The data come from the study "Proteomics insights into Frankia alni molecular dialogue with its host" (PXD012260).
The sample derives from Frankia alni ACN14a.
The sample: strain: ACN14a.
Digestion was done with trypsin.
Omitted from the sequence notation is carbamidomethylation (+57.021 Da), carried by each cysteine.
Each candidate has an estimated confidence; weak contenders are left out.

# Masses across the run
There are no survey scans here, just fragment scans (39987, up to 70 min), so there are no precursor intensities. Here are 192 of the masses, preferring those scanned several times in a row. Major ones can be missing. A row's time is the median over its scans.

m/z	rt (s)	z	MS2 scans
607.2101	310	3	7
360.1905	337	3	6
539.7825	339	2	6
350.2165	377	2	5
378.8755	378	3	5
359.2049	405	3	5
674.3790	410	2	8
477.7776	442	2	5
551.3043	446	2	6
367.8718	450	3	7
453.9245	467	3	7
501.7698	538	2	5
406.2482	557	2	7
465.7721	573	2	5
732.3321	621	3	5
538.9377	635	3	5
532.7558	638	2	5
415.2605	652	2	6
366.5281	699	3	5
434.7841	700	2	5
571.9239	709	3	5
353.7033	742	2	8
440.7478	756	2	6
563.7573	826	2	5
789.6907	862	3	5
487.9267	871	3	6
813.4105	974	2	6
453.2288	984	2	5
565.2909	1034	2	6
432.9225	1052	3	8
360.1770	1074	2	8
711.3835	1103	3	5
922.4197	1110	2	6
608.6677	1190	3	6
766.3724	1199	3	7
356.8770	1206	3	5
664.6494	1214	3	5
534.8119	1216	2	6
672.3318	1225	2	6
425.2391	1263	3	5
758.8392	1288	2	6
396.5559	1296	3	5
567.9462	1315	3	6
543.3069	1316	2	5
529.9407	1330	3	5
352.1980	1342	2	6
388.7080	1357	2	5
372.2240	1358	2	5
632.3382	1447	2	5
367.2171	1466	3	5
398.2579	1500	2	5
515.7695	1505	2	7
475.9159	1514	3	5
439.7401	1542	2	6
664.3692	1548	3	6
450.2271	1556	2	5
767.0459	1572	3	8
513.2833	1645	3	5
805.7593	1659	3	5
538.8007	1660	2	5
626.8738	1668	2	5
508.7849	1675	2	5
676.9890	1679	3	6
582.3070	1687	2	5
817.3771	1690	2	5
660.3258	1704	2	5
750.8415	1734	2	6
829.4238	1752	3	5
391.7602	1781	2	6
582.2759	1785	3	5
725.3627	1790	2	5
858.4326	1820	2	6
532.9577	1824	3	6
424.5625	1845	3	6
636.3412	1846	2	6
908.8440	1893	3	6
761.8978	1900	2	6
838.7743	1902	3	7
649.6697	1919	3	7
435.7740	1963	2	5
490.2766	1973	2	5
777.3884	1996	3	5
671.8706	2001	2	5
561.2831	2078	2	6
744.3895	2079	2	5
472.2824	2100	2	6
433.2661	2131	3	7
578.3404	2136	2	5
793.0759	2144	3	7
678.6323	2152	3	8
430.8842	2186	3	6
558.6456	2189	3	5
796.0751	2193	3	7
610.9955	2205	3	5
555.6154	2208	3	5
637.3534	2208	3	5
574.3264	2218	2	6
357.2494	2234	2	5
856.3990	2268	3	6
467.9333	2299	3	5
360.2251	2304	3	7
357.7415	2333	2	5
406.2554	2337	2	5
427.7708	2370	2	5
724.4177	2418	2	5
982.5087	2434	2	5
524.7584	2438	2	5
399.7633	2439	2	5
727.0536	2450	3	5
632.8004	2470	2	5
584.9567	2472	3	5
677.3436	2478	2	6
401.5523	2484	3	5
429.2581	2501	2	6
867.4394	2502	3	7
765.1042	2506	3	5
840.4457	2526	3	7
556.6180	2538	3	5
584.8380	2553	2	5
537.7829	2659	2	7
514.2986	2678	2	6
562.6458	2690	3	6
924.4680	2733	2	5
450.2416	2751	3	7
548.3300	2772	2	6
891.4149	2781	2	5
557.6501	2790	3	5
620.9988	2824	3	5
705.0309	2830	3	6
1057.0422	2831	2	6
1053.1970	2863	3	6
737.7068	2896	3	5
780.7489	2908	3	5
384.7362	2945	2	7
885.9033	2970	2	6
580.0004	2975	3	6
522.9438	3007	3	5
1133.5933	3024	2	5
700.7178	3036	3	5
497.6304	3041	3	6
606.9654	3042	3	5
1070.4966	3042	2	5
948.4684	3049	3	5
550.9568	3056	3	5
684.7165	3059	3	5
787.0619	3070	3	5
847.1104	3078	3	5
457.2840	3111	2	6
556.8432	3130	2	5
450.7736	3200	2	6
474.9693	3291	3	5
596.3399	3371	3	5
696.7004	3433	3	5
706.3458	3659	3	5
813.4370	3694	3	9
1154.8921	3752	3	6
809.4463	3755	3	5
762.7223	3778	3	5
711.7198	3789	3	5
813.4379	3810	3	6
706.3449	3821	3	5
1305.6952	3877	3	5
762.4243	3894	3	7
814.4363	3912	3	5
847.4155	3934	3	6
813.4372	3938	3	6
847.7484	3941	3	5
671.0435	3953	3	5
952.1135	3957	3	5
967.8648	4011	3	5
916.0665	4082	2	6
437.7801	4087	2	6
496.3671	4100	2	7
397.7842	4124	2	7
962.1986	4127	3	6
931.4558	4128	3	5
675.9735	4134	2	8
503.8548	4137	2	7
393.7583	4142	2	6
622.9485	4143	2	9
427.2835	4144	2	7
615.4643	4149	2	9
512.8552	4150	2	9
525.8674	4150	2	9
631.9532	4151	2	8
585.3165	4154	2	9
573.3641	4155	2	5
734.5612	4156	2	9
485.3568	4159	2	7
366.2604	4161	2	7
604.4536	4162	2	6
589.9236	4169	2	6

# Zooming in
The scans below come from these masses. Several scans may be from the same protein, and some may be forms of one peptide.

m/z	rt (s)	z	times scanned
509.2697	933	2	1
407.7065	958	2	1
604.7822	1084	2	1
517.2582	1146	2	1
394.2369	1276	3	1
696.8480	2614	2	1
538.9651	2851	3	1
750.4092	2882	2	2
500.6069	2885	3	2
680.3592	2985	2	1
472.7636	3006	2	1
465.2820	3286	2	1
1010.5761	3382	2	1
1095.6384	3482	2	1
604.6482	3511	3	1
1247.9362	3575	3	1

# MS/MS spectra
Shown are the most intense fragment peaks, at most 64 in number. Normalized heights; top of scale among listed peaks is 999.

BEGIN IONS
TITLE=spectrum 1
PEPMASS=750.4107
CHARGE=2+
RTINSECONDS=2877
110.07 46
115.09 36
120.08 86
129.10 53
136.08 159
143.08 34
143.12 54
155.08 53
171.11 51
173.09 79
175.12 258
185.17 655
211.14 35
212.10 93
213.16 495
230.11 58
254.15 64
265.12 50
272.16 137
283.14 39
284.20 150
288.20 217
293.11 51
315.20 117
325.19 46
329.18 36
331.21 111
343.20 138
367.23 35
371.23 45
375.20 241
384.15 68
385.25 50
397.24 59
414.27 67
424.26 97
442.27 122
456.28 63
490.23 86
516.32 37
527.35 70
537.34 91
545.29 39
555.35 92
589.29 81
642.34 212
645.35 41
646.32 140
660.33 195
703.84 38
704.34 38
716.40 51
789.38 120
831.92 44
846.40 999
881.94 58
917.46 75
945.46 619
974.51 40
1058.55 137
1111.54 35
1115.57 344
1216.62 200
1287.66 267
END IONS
Fragment annotation: 175.12: y1 +R, 375.20: y3 +AE, 490.23: y4 +D, 589.29: y5 +V, 660.33: y6 +A, 789.38: y7 +E, 846.40: y8 +G, 945.46: y9 +V, 1058.55: y10 +L, 1115.57: y11 +G, 1216.62: y12 +T, 1287.66: y13 +A, 213.16: b2 +LV, 284.20: b3 +A, 385.25: b4 +T, 442.27: b5 +G, 555.35: b6 +L, 367.23: b4-H2O, 424.26: b5-H2O, 537.34: b6-H2O, 185.17: a2, 414.27: a5, 527.35: a6, 143.12: int(VA-CO), 155.08: int(AT-H2O), 171.11: int(VA), 173.09: int(AT), 212.10: int(ATG-H2O), 230.11: int(ATG), 254.15: int(VAT-H2O), 272.16: int(VAT), 329.18: int(VATG), 343.20: int(ATGL), 371.23: int(TGLV)
Proposed sequence: LVATGLVGEAVDAER
Probability: 99%

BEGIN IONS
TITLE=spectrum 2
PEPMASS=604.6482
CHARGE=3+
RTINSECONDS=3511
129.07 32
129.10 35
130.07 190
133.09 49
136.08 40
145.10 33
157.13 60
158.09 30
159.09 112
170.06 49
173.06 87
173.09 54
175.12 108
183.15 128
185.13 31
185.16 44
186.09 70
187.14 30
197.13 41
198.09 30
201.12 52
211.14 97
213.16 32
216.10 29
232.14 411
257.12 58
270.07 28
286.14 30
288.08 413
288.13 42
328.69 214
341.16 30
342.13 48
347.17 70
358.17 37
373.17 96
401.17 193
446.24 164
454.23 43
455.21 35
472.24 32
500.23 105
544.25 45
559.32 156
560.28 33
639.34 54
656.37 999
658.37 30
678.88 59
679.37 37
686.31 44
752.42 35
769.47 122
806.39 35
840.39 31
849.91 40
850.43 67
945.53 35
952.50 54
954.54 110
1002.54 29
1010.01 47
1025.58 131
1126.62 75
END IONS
Fragment annotation: 175.12: y1 +R, 232.14: y2 +G, 347.17: y3 +D, 446.24: y4 +V, 559.32: y5 +L, 656.37: y6 +P, 328.69: y6 2+, 954.54: y9 +GQL, 1025.58: y10 +A, 1126.62: y11 +T, 173.06: b2 +DG, 288.08: b3 +D, 401.17: b4 +L, 500.23: b5 +V, 686.31: b6 +W, 158.09: y1-NH3, 639.34: y6-NH3, 752.42: y7-NH3, 270.07: b3-H2O, 840.39: b8-H2O, 373.17: a4, 472.24: a5, 129.07: int(AG), 145.10: int(TA-CO), 173.09: int(TA), 183.15: int(LP-CO), 185.16: int(LV-CO), 186.09: int(GQ), 211.14: int(LP), 213.16: int(LV), 257.12: int(AGQ), 288.13: int(WT), 358.17: int(TAGQ), 159.09: immonium W
Proposed sequence: DGDLVWTAGQLPLVDGR
Probability: 99%

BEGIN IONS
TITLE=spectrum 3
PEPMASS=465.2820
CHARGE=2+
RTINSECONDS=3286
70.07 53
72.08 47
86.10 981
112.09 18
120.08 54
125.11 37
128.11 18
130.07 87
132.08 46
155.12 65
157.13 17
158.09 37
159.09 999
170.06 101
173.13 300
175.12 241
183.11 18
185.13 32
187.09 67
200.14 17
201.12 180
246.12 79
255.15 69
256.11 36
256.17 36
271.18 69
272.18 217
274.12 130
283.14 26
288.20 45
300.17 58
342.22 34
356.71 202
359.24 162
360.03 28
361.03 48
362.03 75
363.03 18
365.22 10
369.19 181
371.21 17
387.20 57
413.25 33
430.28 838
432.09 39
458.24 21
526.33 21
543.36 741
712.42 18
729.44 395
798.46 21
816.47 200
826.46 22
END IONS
Fragment annotation: 175.12: y1 +R, 288.20: y2 +L, 359.24: y3 +A, 430.28: y4 +A, 543.36: y5 +L, 729.44: y6 +W, 365.22: y6 2+, 816.47: y7 +S, 201.12: b2 +LS, 387.20: b3 +W, 158.09: y1-NH3, 271.18: y2-NH3, 342.22: y3-NH3, 413.25: y4-NH3, 526.33: y5-NH3, 712.42: y6-NH3, 356.71: y6-NH3 2+, 798.46: y7-H2O, 183.11: b2-H2O, 369.19: b3-H2O, 173.13: a2, 157.13: int(LA-CO), 185.13: int(LA), 246.12: int(SW-CO), 256.11: int(SW-H2O), 256.17: int(LAA), 272.18: int(WL-CO), 274.12: int(SW), 300.17: int(WL), 371.21: int(WLA), 458.24: int(SWLA), 86.10: immonium L/I, 112.09: immonium R-NH3, 159.09: immonium W
Proposed sequence: LSWLAALR
Probability: 99%

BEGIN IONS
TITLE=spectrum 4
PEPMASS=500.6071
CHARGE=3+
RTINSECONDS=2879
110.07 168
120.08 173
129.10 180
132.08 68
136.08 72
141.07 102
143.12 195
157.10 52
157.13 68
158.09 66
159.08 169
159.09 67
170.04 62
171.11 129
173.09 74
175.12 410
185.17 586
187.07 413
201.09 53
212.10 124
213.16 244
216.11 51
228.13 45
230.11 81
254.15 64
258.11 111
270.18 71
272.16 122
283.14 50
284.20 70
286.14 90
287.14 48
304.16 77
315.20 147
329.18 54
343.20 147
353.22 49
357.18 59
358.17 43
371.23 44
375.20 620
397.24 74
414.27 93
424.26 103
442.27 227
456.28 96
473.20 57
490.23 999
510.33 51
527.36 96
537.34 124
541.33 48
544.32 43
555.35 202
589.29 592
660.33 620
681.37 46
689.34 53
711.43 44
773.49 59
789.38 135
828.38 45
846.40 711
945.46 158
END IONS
Same neutral mass as scan 1, at another charge and at about the same time. Shared peaks include that scan's y1, y3, y4, y5, y6, y7, y8 and y9.
Fragment annotation: 175.12: y1 +R, 304.16: y2 +E, 375.20: y3 +A, 490.23: y4 +D, 589.29: y5 +V, 660.33: y6 +A, 789.38: y7 +E, 846.40: y8 +G, 945.46: y9 +V, 213.16: b2 +LV, 284.20: b3 +A, 442.27: b5 +TG, 555.35: b6 +L, 711.43: b8 +VG, 158.09: y1-NH3, 287.14: y2-NH3, 358.17: y3-NH3, 473.20: y4-NH3, 828.38: y8-H2O, 424.26: b5-H2O, 537.34: b6-H2O, 185.17: a2, 414.27: a5, 527.36: a6, 129.10: int(VG-CO), 141.07: int(TG-H2O), 143.12: int(VA-CO), 157.10: int(VG), 159.08: int(TG), 171.11: int(VA), 173.09: int(AT), 187.07: int(GE), 201.09: int(EA), 212.10: int(ATG-H2O), 230.11: int(ATG), 254.15: int(VAT-H2O), 258.11: int(GEA), 270.18: int(GLV), 272.16: int(VAT), 286.14: int(VGE), 329.18: int(VATG), 343.20: int(ATGL), 357.18: int(VGEA), 371.23: int(TGLV)
Proposed sequence: LVATGLVGEAVDAER
Probability: 99%

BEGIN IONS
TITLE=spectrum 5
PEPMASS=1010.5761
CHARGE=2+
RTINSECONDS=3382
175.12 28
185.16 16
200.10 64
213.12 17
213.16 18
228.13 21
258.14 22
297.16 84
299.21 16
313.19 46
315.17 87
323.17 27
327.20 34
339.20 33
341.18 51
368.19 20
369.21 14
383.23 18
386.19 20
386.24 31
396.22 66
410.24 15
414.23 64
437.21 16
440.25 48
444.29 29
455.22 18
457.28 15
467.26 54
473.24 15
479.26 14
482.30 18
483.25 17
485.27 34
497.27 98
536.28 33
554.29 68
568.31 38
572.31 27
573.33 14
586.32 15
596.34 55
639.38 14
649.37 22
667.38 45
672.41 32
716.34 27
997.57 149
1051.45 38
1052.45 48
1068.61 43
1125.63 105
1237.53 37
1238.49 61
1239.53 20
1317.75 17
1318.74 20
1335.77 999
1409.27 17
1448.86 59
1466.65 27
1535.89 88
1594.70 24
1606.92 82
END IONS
Fragment annotation: 175.12: y1 +R, 444.29: y4 +VVA, 573.33: y5 +E, 672.41: y6 +V, 997.57: y9 +PVE, 1068.61: y10 +A, 1125.63: y11 +G, 1335.77: y13 +PL, 1448.86: y14 +L, 1535.89: y15 +S, 1606.92: y16 +A, 258.14: b3 +SAV, 315.17: b4 +G, 414.23: b5 +V, 485.27: b6 +A, 572.31: b7 +S, 1317.75: y13-H2O, 1318.74: y13-NH3, 297.16: b4-H2O, 396.22: b5-H2O, 467.26: b6-H2O, 554.29: b7-H2O, 667.38: b8-H2O, 386.24: a5, 457.28: a6, 228.13: int(AVG), 327.20: int(AVGV), 339.20: int(PLGA), 369.21: int(ASLP)
Proposed sequence: SAVGVASLPLGAPVEVEVVAR
Probability: 99%

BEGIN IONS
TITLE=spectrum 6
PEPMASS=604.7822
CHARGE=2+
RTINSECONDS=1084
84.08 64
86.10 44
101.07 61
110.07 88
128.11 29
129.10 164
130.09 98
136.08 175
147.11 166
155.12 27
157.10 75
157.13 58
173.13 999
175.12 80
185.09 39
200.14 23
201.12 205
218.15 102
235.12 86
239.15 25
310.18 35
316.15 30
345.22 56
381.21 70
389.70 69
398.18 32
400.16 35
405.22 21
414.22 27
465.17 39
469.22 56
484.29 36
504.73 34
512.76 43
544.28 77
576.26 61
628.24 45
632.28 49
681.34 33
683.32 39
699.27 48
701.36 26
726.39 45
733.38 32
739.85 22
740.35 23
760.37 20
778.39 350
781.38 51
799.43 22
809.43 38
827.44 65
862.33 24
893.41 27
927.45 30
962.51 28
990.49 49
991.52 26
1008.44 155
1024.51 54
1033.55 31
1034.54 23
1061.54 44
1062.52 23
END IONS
Fragment annotation: 147.11: y1 +K, 310.18: y2 +Y, 381.21: y3 +A, 544.28: y4 +Y, 681.34: y5 +H, 778.39: y6 +P, 389.70: y6 2+, 893.41: y7 +D, 1008.44: y8 +D, 504.73: y8 2+, 201.12: b2 +TV, 316.15: b3 +D, 129.10: y1-H2O, 130.09: y1-NH3, 173.13: a2, 235.12: int(PH), 398.18: int(PHY), 465.17: int(DDPH), 469.22: int(PHYA), 632.28: int(PHYAY), 84.08: immonium K-NH3, 110.07: immonium H, 136.08: immonium Y
Proposed sequence: TVDDPHYAYK
Probability: 99%
Apparently also in the isolation window: VRLDGGQTYAK, charge 2, m/z 604.32; its peaks: 218.15: y2, 484.29: b4, 726.39: b7, 827.44: b8, 990.49: b9, 1061.54: b10

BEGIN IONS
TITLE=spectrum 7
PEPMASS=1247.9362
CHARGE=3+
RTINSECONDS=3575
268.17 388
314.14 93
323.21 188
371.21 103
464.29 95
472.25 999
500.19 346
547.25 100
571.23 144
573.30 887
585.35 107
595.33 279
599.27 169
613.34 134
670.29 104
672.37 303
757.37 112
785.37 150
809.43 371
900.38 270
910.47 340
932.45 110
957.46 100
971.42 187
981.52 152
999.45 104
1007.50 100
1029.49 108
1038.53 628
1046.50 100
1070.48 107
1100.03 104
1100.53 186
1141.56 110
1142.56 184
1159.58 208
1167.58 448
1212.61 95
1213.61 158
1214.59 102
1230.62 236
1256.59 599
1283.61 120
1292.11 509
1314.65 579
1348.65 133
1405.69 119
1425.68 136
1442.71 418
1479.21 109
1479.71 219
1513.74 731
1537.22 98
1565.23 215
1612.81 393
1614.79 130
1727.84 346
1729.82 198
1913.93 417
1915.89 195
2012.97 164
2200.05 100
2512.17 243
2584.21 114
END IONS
Fragment annotation: 472.25: y4, 573.30: y5 +T, 672.37: y6 +V, 809.43: y7 +H, 910.47: y8 +T, 981.52: y9 +A, 1038.53: y10 +G, 1167.58: y11 +E, 1314.65: y12 +F, 1442.71: y13 +Q, 1513.74: y14 +A, 757.37: y14 2+, 1612.81: y15 +V, 1727.84: y16 +D, 1913.93: y17 +W, 957.46: y17 2+, 2012.97: y18 +V, 1100.03: y20 2+ +AD, 2512.17: y23 +PTD, 1256.59: y23 2+, 1292.11: y24 2+ +A, 1348.65: y25 2+ +I, 1405.69: y26 2+ +N, 1479.21: y27 2+ +F, 1565.23: y29 2+ +GD, 268.17: b3 +GPL, 613.34: b6 +MTL, 932.45: b9 +GDF, 1046.50: b10 +N, 1159.58: b11 +I, 1230.62: b12 +A, 1614.79: b16, 1729.82: b17 +D, 1425.68: y13-NH3, 1283.61: y24-NH3 2+, 595.33: b6-H2O, 1141.56: b11-H2O, 1142.56: b11-NH3, 1212.61: b12-H2O, 1213.61: b12-NH3, 585.35: a6, 314.14: int(PTD), 599.27: int(PTDADV), 1100.53: y20 2+ 13C, 1479.71: y27 2+ 13C
Proposed sequence: GPLMTLGDFNIAPTDADVWDVAQFEGATHVTPAER
Probability: 99%

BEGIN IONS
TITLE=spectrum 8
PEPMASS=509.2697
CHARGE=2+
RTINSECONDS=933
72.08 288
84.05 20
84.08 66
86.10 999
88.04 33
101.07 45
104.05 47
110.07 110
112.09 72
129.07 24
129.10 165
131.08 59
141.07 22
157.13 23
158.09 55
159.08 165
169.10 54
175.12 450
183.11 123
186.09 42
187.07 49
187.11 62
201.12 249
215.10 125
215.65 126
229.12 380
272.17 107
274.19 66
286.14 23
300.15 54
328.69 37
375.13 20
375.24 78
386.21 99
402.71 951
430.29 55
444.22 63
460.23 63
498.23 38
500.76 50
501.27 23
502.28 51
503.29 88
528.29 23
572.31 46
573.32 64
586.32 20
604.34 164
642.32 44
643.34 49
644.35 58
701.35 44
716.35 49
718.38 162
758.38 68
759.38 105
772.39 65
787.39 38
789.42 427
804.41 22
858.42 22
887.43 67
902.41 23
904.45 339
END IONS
Fragment annotation: 175.12: y1 +R, 274.19: y2 +V, 375.24: y3 +T, 503.29: y4 +Q, 604.34: y5 +T, 718.38: y6 +N, 789.42: y7 +A, 904.45: y8 +D, 229.12: b2 +ID, 300.15: b3 +A, 158.09: y1-NH3, 701.35: y6-NH3, 772.39: y7-NH3, 386.21: y7-H2O 2+, 887.43: y8-NH3, 444.22: y8-NH3 2+, 201.12: a2, 500.76: prec-NH3 2+, 159.08: int(DA-CO), 186.09: int(AN), 187.07: int(DA), 72.08: immonium V, 84.05: immonium Q-NH3, 86.10: immonium L/I, 88.04: immonium D, 101.07: immonium Q, 112.09: immonium R-NH3
Proposed sequence: IDANTQTVR
Probability: 99%

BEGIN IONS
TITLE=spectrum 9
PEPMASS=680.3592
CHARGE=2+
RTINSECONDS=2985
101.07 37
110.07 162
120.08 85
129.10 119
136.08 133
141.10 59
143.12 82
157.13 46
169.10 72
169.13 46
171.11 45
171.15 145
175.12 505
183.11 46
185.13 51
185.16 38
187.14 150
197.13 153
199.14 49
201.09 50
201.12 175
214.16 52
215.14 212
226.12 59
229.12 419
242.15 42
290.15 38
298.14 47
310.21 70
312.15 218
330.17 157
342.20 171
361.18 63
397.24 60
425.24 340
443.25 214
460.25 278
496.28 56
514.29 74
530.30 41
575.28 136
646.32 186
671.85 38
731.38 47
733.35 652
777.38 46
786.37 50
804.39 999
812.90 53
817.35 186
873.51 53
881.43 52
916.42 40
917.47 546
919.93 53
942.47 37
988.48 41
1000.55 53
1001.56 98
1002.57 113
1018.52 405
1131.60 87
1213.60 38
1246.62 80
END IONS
Fragment annotation: 175.12: y1 +R, 290.15: y2 +D, 361.18: y3 +A, 460.25: y4 +V, 575.28: y5 +D, 646.32: y6 +A, 733.35: y7 +S, 804.39: y8 +A, 917.47: y9 +L, 1018.52: y10 +T, 1131.60: y11 +L, 1246.62: y12 +D, 229.12: b2 +ID, 342.20: b3 +L, 443.25: b4 +T, 786.37: y8-H2O, 425.24: b4-H2O, 201.12: a2, 671.85: prec-NH3 2+, 143.12: int(VA-CO), 157.13: int(LA-CO), 171.11: int(VA), 185.13: int(LA), 187.14: int(LT-CO), 197.13: int(LT-H2O), 215.14: int(LT), 312.15: int(DLT-H2O), 330.17: int(DLT)
Proposed sequence: IDLTLASADVADR
Probability: 99%

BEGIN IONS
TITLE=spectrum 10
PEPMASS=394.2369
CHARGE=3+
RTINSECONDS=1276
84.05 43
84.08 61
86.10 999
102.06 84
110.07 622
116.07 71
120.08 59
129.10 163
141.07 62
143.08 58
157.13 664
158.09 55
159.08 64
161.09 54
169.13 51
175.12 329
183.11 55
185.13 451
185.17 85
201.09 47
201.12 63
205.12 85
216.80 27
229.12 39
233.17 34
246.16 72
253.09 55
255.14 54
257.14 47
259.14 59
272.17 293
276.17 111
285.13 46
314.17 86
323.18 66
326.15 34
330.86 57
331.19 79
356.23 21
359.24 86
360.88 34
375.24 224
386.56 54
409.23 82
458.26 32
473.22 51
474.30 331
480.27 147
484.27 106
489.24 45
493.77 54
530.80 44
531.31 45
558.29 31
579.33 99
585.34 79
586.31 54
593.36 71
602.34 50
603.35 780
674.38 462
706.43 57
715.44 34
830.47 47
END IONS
Fragment annotation: -
Proposed sequence: none found
Several fragments fit a peptide of similar m/z: STHFLLAHPR, charge 3, m/z 393.55; its peaks: 175.12: y1, 272.17: y2, 326.15: b3, 409.23: y3, 473.22: b4, 480.27: y4, 706.43: y6

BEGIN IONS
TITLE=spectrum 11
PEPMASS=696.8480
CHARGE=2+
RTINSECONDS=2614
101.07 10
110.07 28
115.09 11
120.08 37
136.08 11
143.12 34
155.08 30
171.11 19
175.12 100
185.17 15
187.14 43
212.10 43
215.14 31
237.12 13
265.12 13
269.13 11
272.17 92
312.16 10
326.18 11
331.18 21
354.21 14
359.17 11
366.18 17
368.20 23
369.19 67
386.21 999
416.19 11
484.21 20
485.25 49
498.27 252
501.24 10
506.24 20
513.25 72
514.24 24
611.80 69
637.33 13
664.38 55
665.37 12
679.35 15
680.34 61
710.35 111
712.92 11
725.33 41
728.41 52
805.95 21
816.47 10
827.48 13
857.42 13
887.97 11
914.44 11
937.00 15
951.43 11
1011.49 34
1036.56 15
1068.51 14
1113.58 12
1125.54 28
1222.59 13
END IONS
Fragment annotation: 175.12: y1 +R, 272.17: y2 +P, 498.27: y4 +PE, 710.35: y6 +PD, 857.42: y7 +F, 914.44: y8 +G, 1011.49: y9 +P, 1068.51: y10 +G, 1125.54: y11 +G, 1222.59: y12 +P, 611.80: y12 2+, 171.11: b2 +GL, 143.12: a2, 212.10: int(PGG), 269.13: int(GGPG), 359.17: int(GPGF), 366.18: int(PGGPG), 513.25: int(PGGPGF), 120.08: immonium F
Proposed sequence: GLPGGPGFPDPEPR
Probability: 99%

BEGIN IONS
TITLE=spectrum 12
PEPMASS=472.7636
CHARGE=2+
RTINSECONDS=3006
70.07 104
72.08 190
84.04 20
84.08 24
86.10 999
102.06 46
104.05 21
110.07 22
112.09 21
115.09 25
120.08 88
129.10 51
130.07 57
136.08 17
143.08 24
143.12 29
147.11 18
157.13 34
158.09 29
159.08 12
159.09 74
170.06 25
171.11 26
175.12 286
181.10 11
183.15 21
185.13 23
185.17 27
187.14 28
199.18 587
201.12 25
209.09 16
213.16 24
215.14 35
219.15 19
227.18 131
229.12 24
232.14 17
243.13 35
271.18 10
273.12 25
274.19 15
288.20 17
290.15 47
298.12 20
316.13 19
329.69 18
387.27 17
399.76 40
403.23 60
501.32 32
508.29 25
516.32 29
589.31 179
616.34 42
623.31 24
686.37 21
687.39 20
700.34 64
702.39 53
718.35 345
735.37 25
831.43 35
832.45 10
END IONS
Fragment annotation: 175.12: y1 +R, 290.15: y2 +D, 403.23: y3 +L, 589.31: y4 +W, 718.35: y5 +E, 831.43: y6 +I, 227.18: b2 +LI, 158.09: y1-NH3, 273.12: y2-NH3, 700.34: y5-H2O, 199.18: a2, 201.12: int(LD-CO), 215.14: int(IE-CO), 229.12: int(LD), 243.13: int(IE), 298.12: int(EW-H2O), 316.13: int(EW), 84.04: immonium E-H2O, 86.10: immonium L/I, 102.06: immonium E, 112.09: immonium R-NH3, 159.09: immonium W
Proposed sequence: LIEWLDR
Probability: 99%

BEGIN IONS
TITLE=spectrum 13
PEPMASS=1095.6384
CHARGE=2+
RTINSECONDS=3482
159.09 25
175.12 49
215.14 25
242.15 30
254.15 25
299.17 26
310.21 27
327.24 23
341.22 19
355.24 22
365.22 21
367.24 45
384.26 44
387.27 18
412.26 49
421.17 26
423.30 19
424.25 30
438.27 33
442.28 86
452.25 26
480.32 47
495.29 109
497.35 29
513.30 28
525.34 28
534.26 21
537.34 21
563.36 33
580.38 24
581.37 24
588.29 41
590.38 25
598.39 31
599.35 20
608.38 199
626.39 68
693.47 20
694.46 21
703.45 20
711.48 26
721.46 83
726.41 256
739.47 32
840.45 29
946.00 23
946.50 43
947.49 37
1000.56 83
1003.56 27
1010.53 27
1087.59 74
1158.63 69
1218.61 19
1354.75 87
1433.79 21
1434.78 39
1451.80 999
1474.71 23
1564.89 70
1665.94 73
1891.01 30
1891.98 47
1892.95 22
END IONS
Fragment annotation: 175.12: y1 +R, 442.28: y4 +PAV, 1000.56: y10, 1087.59: y11 +S, 1158.63: y12 +A, 1354.75: y14 +PV, 1451.80: y15 +P, 726.41: y15 2+, 1564.89: y16 +L, 1665.94: y17 +T, 242.15: b3 +LAG, 355.24: b4 +L, 412.26: b5 +G, 525.34: b6 +L, 626.39: b7 +T, 739.47: b8 +L, 1433.79: y15-H2O, 1434.78: y15-NH3, 608.38: b7-H2O, 721.46: b8-H2O, 327.24: a4, 384.26: a5, 497.35: a6, 598.39: a7, 215.14: int(LT), 299.17: int(AGLG), 341.22: int(GLGL), 365.22: int(PPVA), 367.24: int(VPAV), 452.25: int(PPVAS)
Proposed sequence: LAGLGLTLPPVASPAGAYVPAVR
Probability: 99%

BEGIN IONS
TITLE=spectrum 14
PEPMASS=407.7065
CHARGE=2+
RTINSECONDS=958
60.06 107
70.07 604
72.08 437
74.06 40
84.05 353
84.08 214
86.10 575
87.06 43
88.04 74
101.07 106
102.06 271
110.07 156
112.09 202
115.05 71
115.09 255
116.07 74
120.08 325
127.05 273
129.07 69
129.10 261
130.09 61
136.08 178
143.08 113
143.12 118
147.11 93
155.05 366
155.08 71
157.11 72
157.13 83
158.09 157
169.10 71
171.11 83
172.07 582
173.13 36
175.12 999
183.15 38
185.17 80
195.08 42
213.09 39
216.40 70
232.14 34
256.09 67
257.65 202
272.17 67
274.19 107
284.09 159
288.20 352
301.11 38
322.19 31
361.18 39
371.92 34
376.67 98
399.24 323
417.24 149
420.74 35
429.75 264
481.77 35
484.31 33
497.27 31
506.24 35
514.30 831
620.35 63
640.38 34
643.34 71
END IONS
Fragment annotation: 175.12: y1 +R, 288.20: y2 +L, 417.24: y3 +E, 514.30: y4 +P, 257.65: y4 2+, 643.34: y5 +E, 172.07: b2 +GN, 301.11: b3 +E, 157.11: y1-H2O, 158.09: y1-NH3, 399.24: y3-H2O, 497.27: y4-NH3, 155.05: b2-NH3, 284.09: b3-NH3, 70.07: immonium P, 84.05: immonium E-H2O, 86.10: immonium L/I, 87.06: immonium N, 102.06: immonium E, 112.09: immonium R-NH3
Proposed sequence: GNEPELR
Probability: 99%

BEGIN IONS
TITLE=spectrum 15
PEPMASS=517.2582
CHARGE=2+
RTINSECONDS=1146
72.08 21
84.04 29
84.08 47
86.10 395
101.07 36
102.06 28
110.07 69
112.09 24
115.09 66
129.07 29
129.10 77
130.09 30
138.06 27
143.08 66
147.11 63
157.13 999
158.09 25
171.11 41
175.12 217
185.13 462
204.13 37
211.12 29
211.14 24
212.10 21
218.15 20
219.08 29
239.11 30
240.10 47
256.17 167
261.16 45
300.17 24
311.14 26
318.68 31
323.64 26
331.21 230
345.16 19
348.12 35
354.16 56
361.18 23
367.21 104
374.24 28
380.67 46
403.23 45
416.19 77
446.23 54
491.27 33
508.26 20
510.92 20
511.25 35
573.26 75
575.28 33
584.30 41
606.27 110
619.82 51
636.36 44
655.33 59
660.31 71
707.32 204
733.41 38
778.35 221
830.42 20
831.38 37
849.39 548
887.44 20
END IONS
Fragment annotation: 175.12: y1 +R, 331.21: y3 +GV, 446.23: y4 +D, 606.27: y5 +C, 707.32: y6 +T, 354.16: y6 2+, 778.35: y7 +A, 849.39: y8 +A, 185.13: b2 +AI, 256.17: b3 +A, 158.09: y1-NH3, 345.16: y6-H2O 2+, 380.67: y7-H2O 2+, 831.38: y8-H2O, 416.19: y8-H2O 2+, 157.13: a2, 115.09: int(AA-CO), 143.08: int(AA), 72.08: immonium V, 86.10: immonium L/I, 112.09: immonium R-NH3
Proposed sequence: AIAATCDGVR
Probability: 99%

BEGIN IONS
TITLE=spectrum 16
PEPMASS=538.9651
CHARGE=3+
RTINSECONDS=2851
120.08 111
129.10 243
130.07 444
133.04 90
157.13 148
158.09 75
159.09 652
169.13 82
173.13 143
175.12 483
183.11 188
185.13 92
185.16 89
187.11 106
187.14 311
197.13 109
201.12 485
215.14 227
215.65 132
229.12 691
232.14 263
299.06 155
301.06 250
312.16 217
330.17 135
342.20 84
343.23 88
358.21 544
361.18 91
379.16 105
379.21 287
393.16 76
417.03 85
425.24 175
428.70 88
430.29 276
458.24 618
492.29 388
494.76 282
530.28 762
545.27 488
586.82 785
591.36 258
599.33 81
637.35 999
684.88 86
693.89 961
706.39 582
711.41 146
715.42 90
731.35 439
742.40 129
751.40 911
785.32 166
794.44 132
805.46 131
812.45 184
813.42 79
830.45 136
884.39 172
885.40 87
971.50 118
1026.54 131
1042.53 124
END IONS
Against scan 9, the neutral mass is about 255.17 Da heavier. Shared peaks include scan 9's b2, b3 and y1. Shifted by that mass: that scan's y4 to 715.42 (y6 here), y5 to 830.45 (y7 here).
Fragment annotation: 175.12: y1 +R, 430.29: y3 +RV, 215.65: y3 2+, 715.42: y6 +VAD, 358.21: y6 2+, 830.45: y7 +D, 494.76: y9 2+ +SA, 530.28: y10 2+ +A, 586.82: y11 2+ +L, 637.35: y12 2+ +T, 693.89: y13 2+ +L, 751.40: y14 2+ +D, 229.12: b2 +ID, 342.20: b3 +L, 158.09: y1-NH3, 599.33: y5-NH3, 813.42: y7-NH3, 1042.53: y10-NH3, 684.88: y13-H2O 2+, 742.40: y14-H2O 2+, 425.24: b4-H2O, 201.12: a2, 157.13: int(LA-CO), 185.13: int(LA), 187.14: int(LT-CO), 197.13: int(LT-H2O), 215.14: int(LT), 312.16: int(DLT-H2O), 330.17: int(DLT)
Proposed sequence: IDLTLASADVADRVR
Probability: 99%
Apparently also in the isolation window: LSAKPDVTVDVIGFR, charge 3, m/z 539.64; its peaks: 379.21: y3, 492.29: y4, 591.36: y5, 706.39: y6, 711.41: b7, 805.46: y7, 812.45: b8

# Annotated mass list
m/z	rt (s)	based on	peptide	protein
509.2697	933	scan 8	IDANTQTVR	Cytotoxic translational repressor of toxin-antitoxin stability system (Q0RFP1)
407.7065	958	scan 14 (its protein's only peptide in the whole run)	GNEPELR	Methyltransferase (Q0RJG7) (rests on one peptide)
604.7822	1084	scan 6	TVDDPHYAYK	Exodeoxyribonuclease III (Q0RPJ8)
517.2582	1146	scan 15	AIAATCDGVR	Exodeoxyribonuclease III (Q0RPJ8)
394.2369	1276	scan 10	unassigned	-
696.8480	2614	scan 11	GLPGGPGFPDPEPR	Exodeoxyribonuclease III (Q0RPJ8)
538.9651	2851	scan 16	IDLTLASADVADRVR	Exodeoxyribonuclease III (Q0RPJ8)
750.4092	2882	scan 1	LVATGLVGEAVDAER	Translation initiation inhibitor putative signal peptide (Q0RBK9)
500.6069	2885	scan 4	LVATGLVGEAVDAER	Translation initiation inhibitor putative signal peptide (Q0RBK9)
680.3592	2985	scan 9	IDLTLASADVADR	Exodeoxyribonuclease III (Q0RPJ8)
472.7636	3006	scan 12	LIEWLDR	Exodeoxyribonuclease III (Q0RPJ8)
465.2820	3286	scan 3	LSWLAALR	Exodeoxyribonuclease III (Q0RPJ8)
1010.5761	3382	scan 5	SAVGVASLPLGAPVEVEVVAR	Translation initiation inhibitor putative signal peptide (Q0RBK9)
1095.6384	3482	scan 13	LAGLGLTLPPVASPAGAYVPAVR	Translation initiation inhibitor putative signal peptide (Q0RBK9)
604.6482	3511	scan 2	DGDLVWTAGQLPLVDGR	Translation initiation inhibitor putative signal peptide (Q0RBK9)
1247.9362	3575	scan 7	GPLMTLGDFNIAPTDADVWDVAQFEGATHVTPAER	Exodeoxyribonuclease III (Q0RPJ8)

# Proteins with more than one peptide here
- Scans 1, 2, 4, 5 and 13: 4 peptides of Translation initiation inhibitor putative signal peptide (FRAAL6552, Q0RBK9). These scans cover residues 8-62 and 131-151 of its 162 residues.
- Scans 3, 6, 7, 9, 11, 12, 15 and 16: 8 peptides of Exodeoxyribonuclease III (FRAAL1883, Q0RPJ8). These scans cover residues 18-24, 82-105, 116-133, 143-177 and 220-234 of its 298 residues.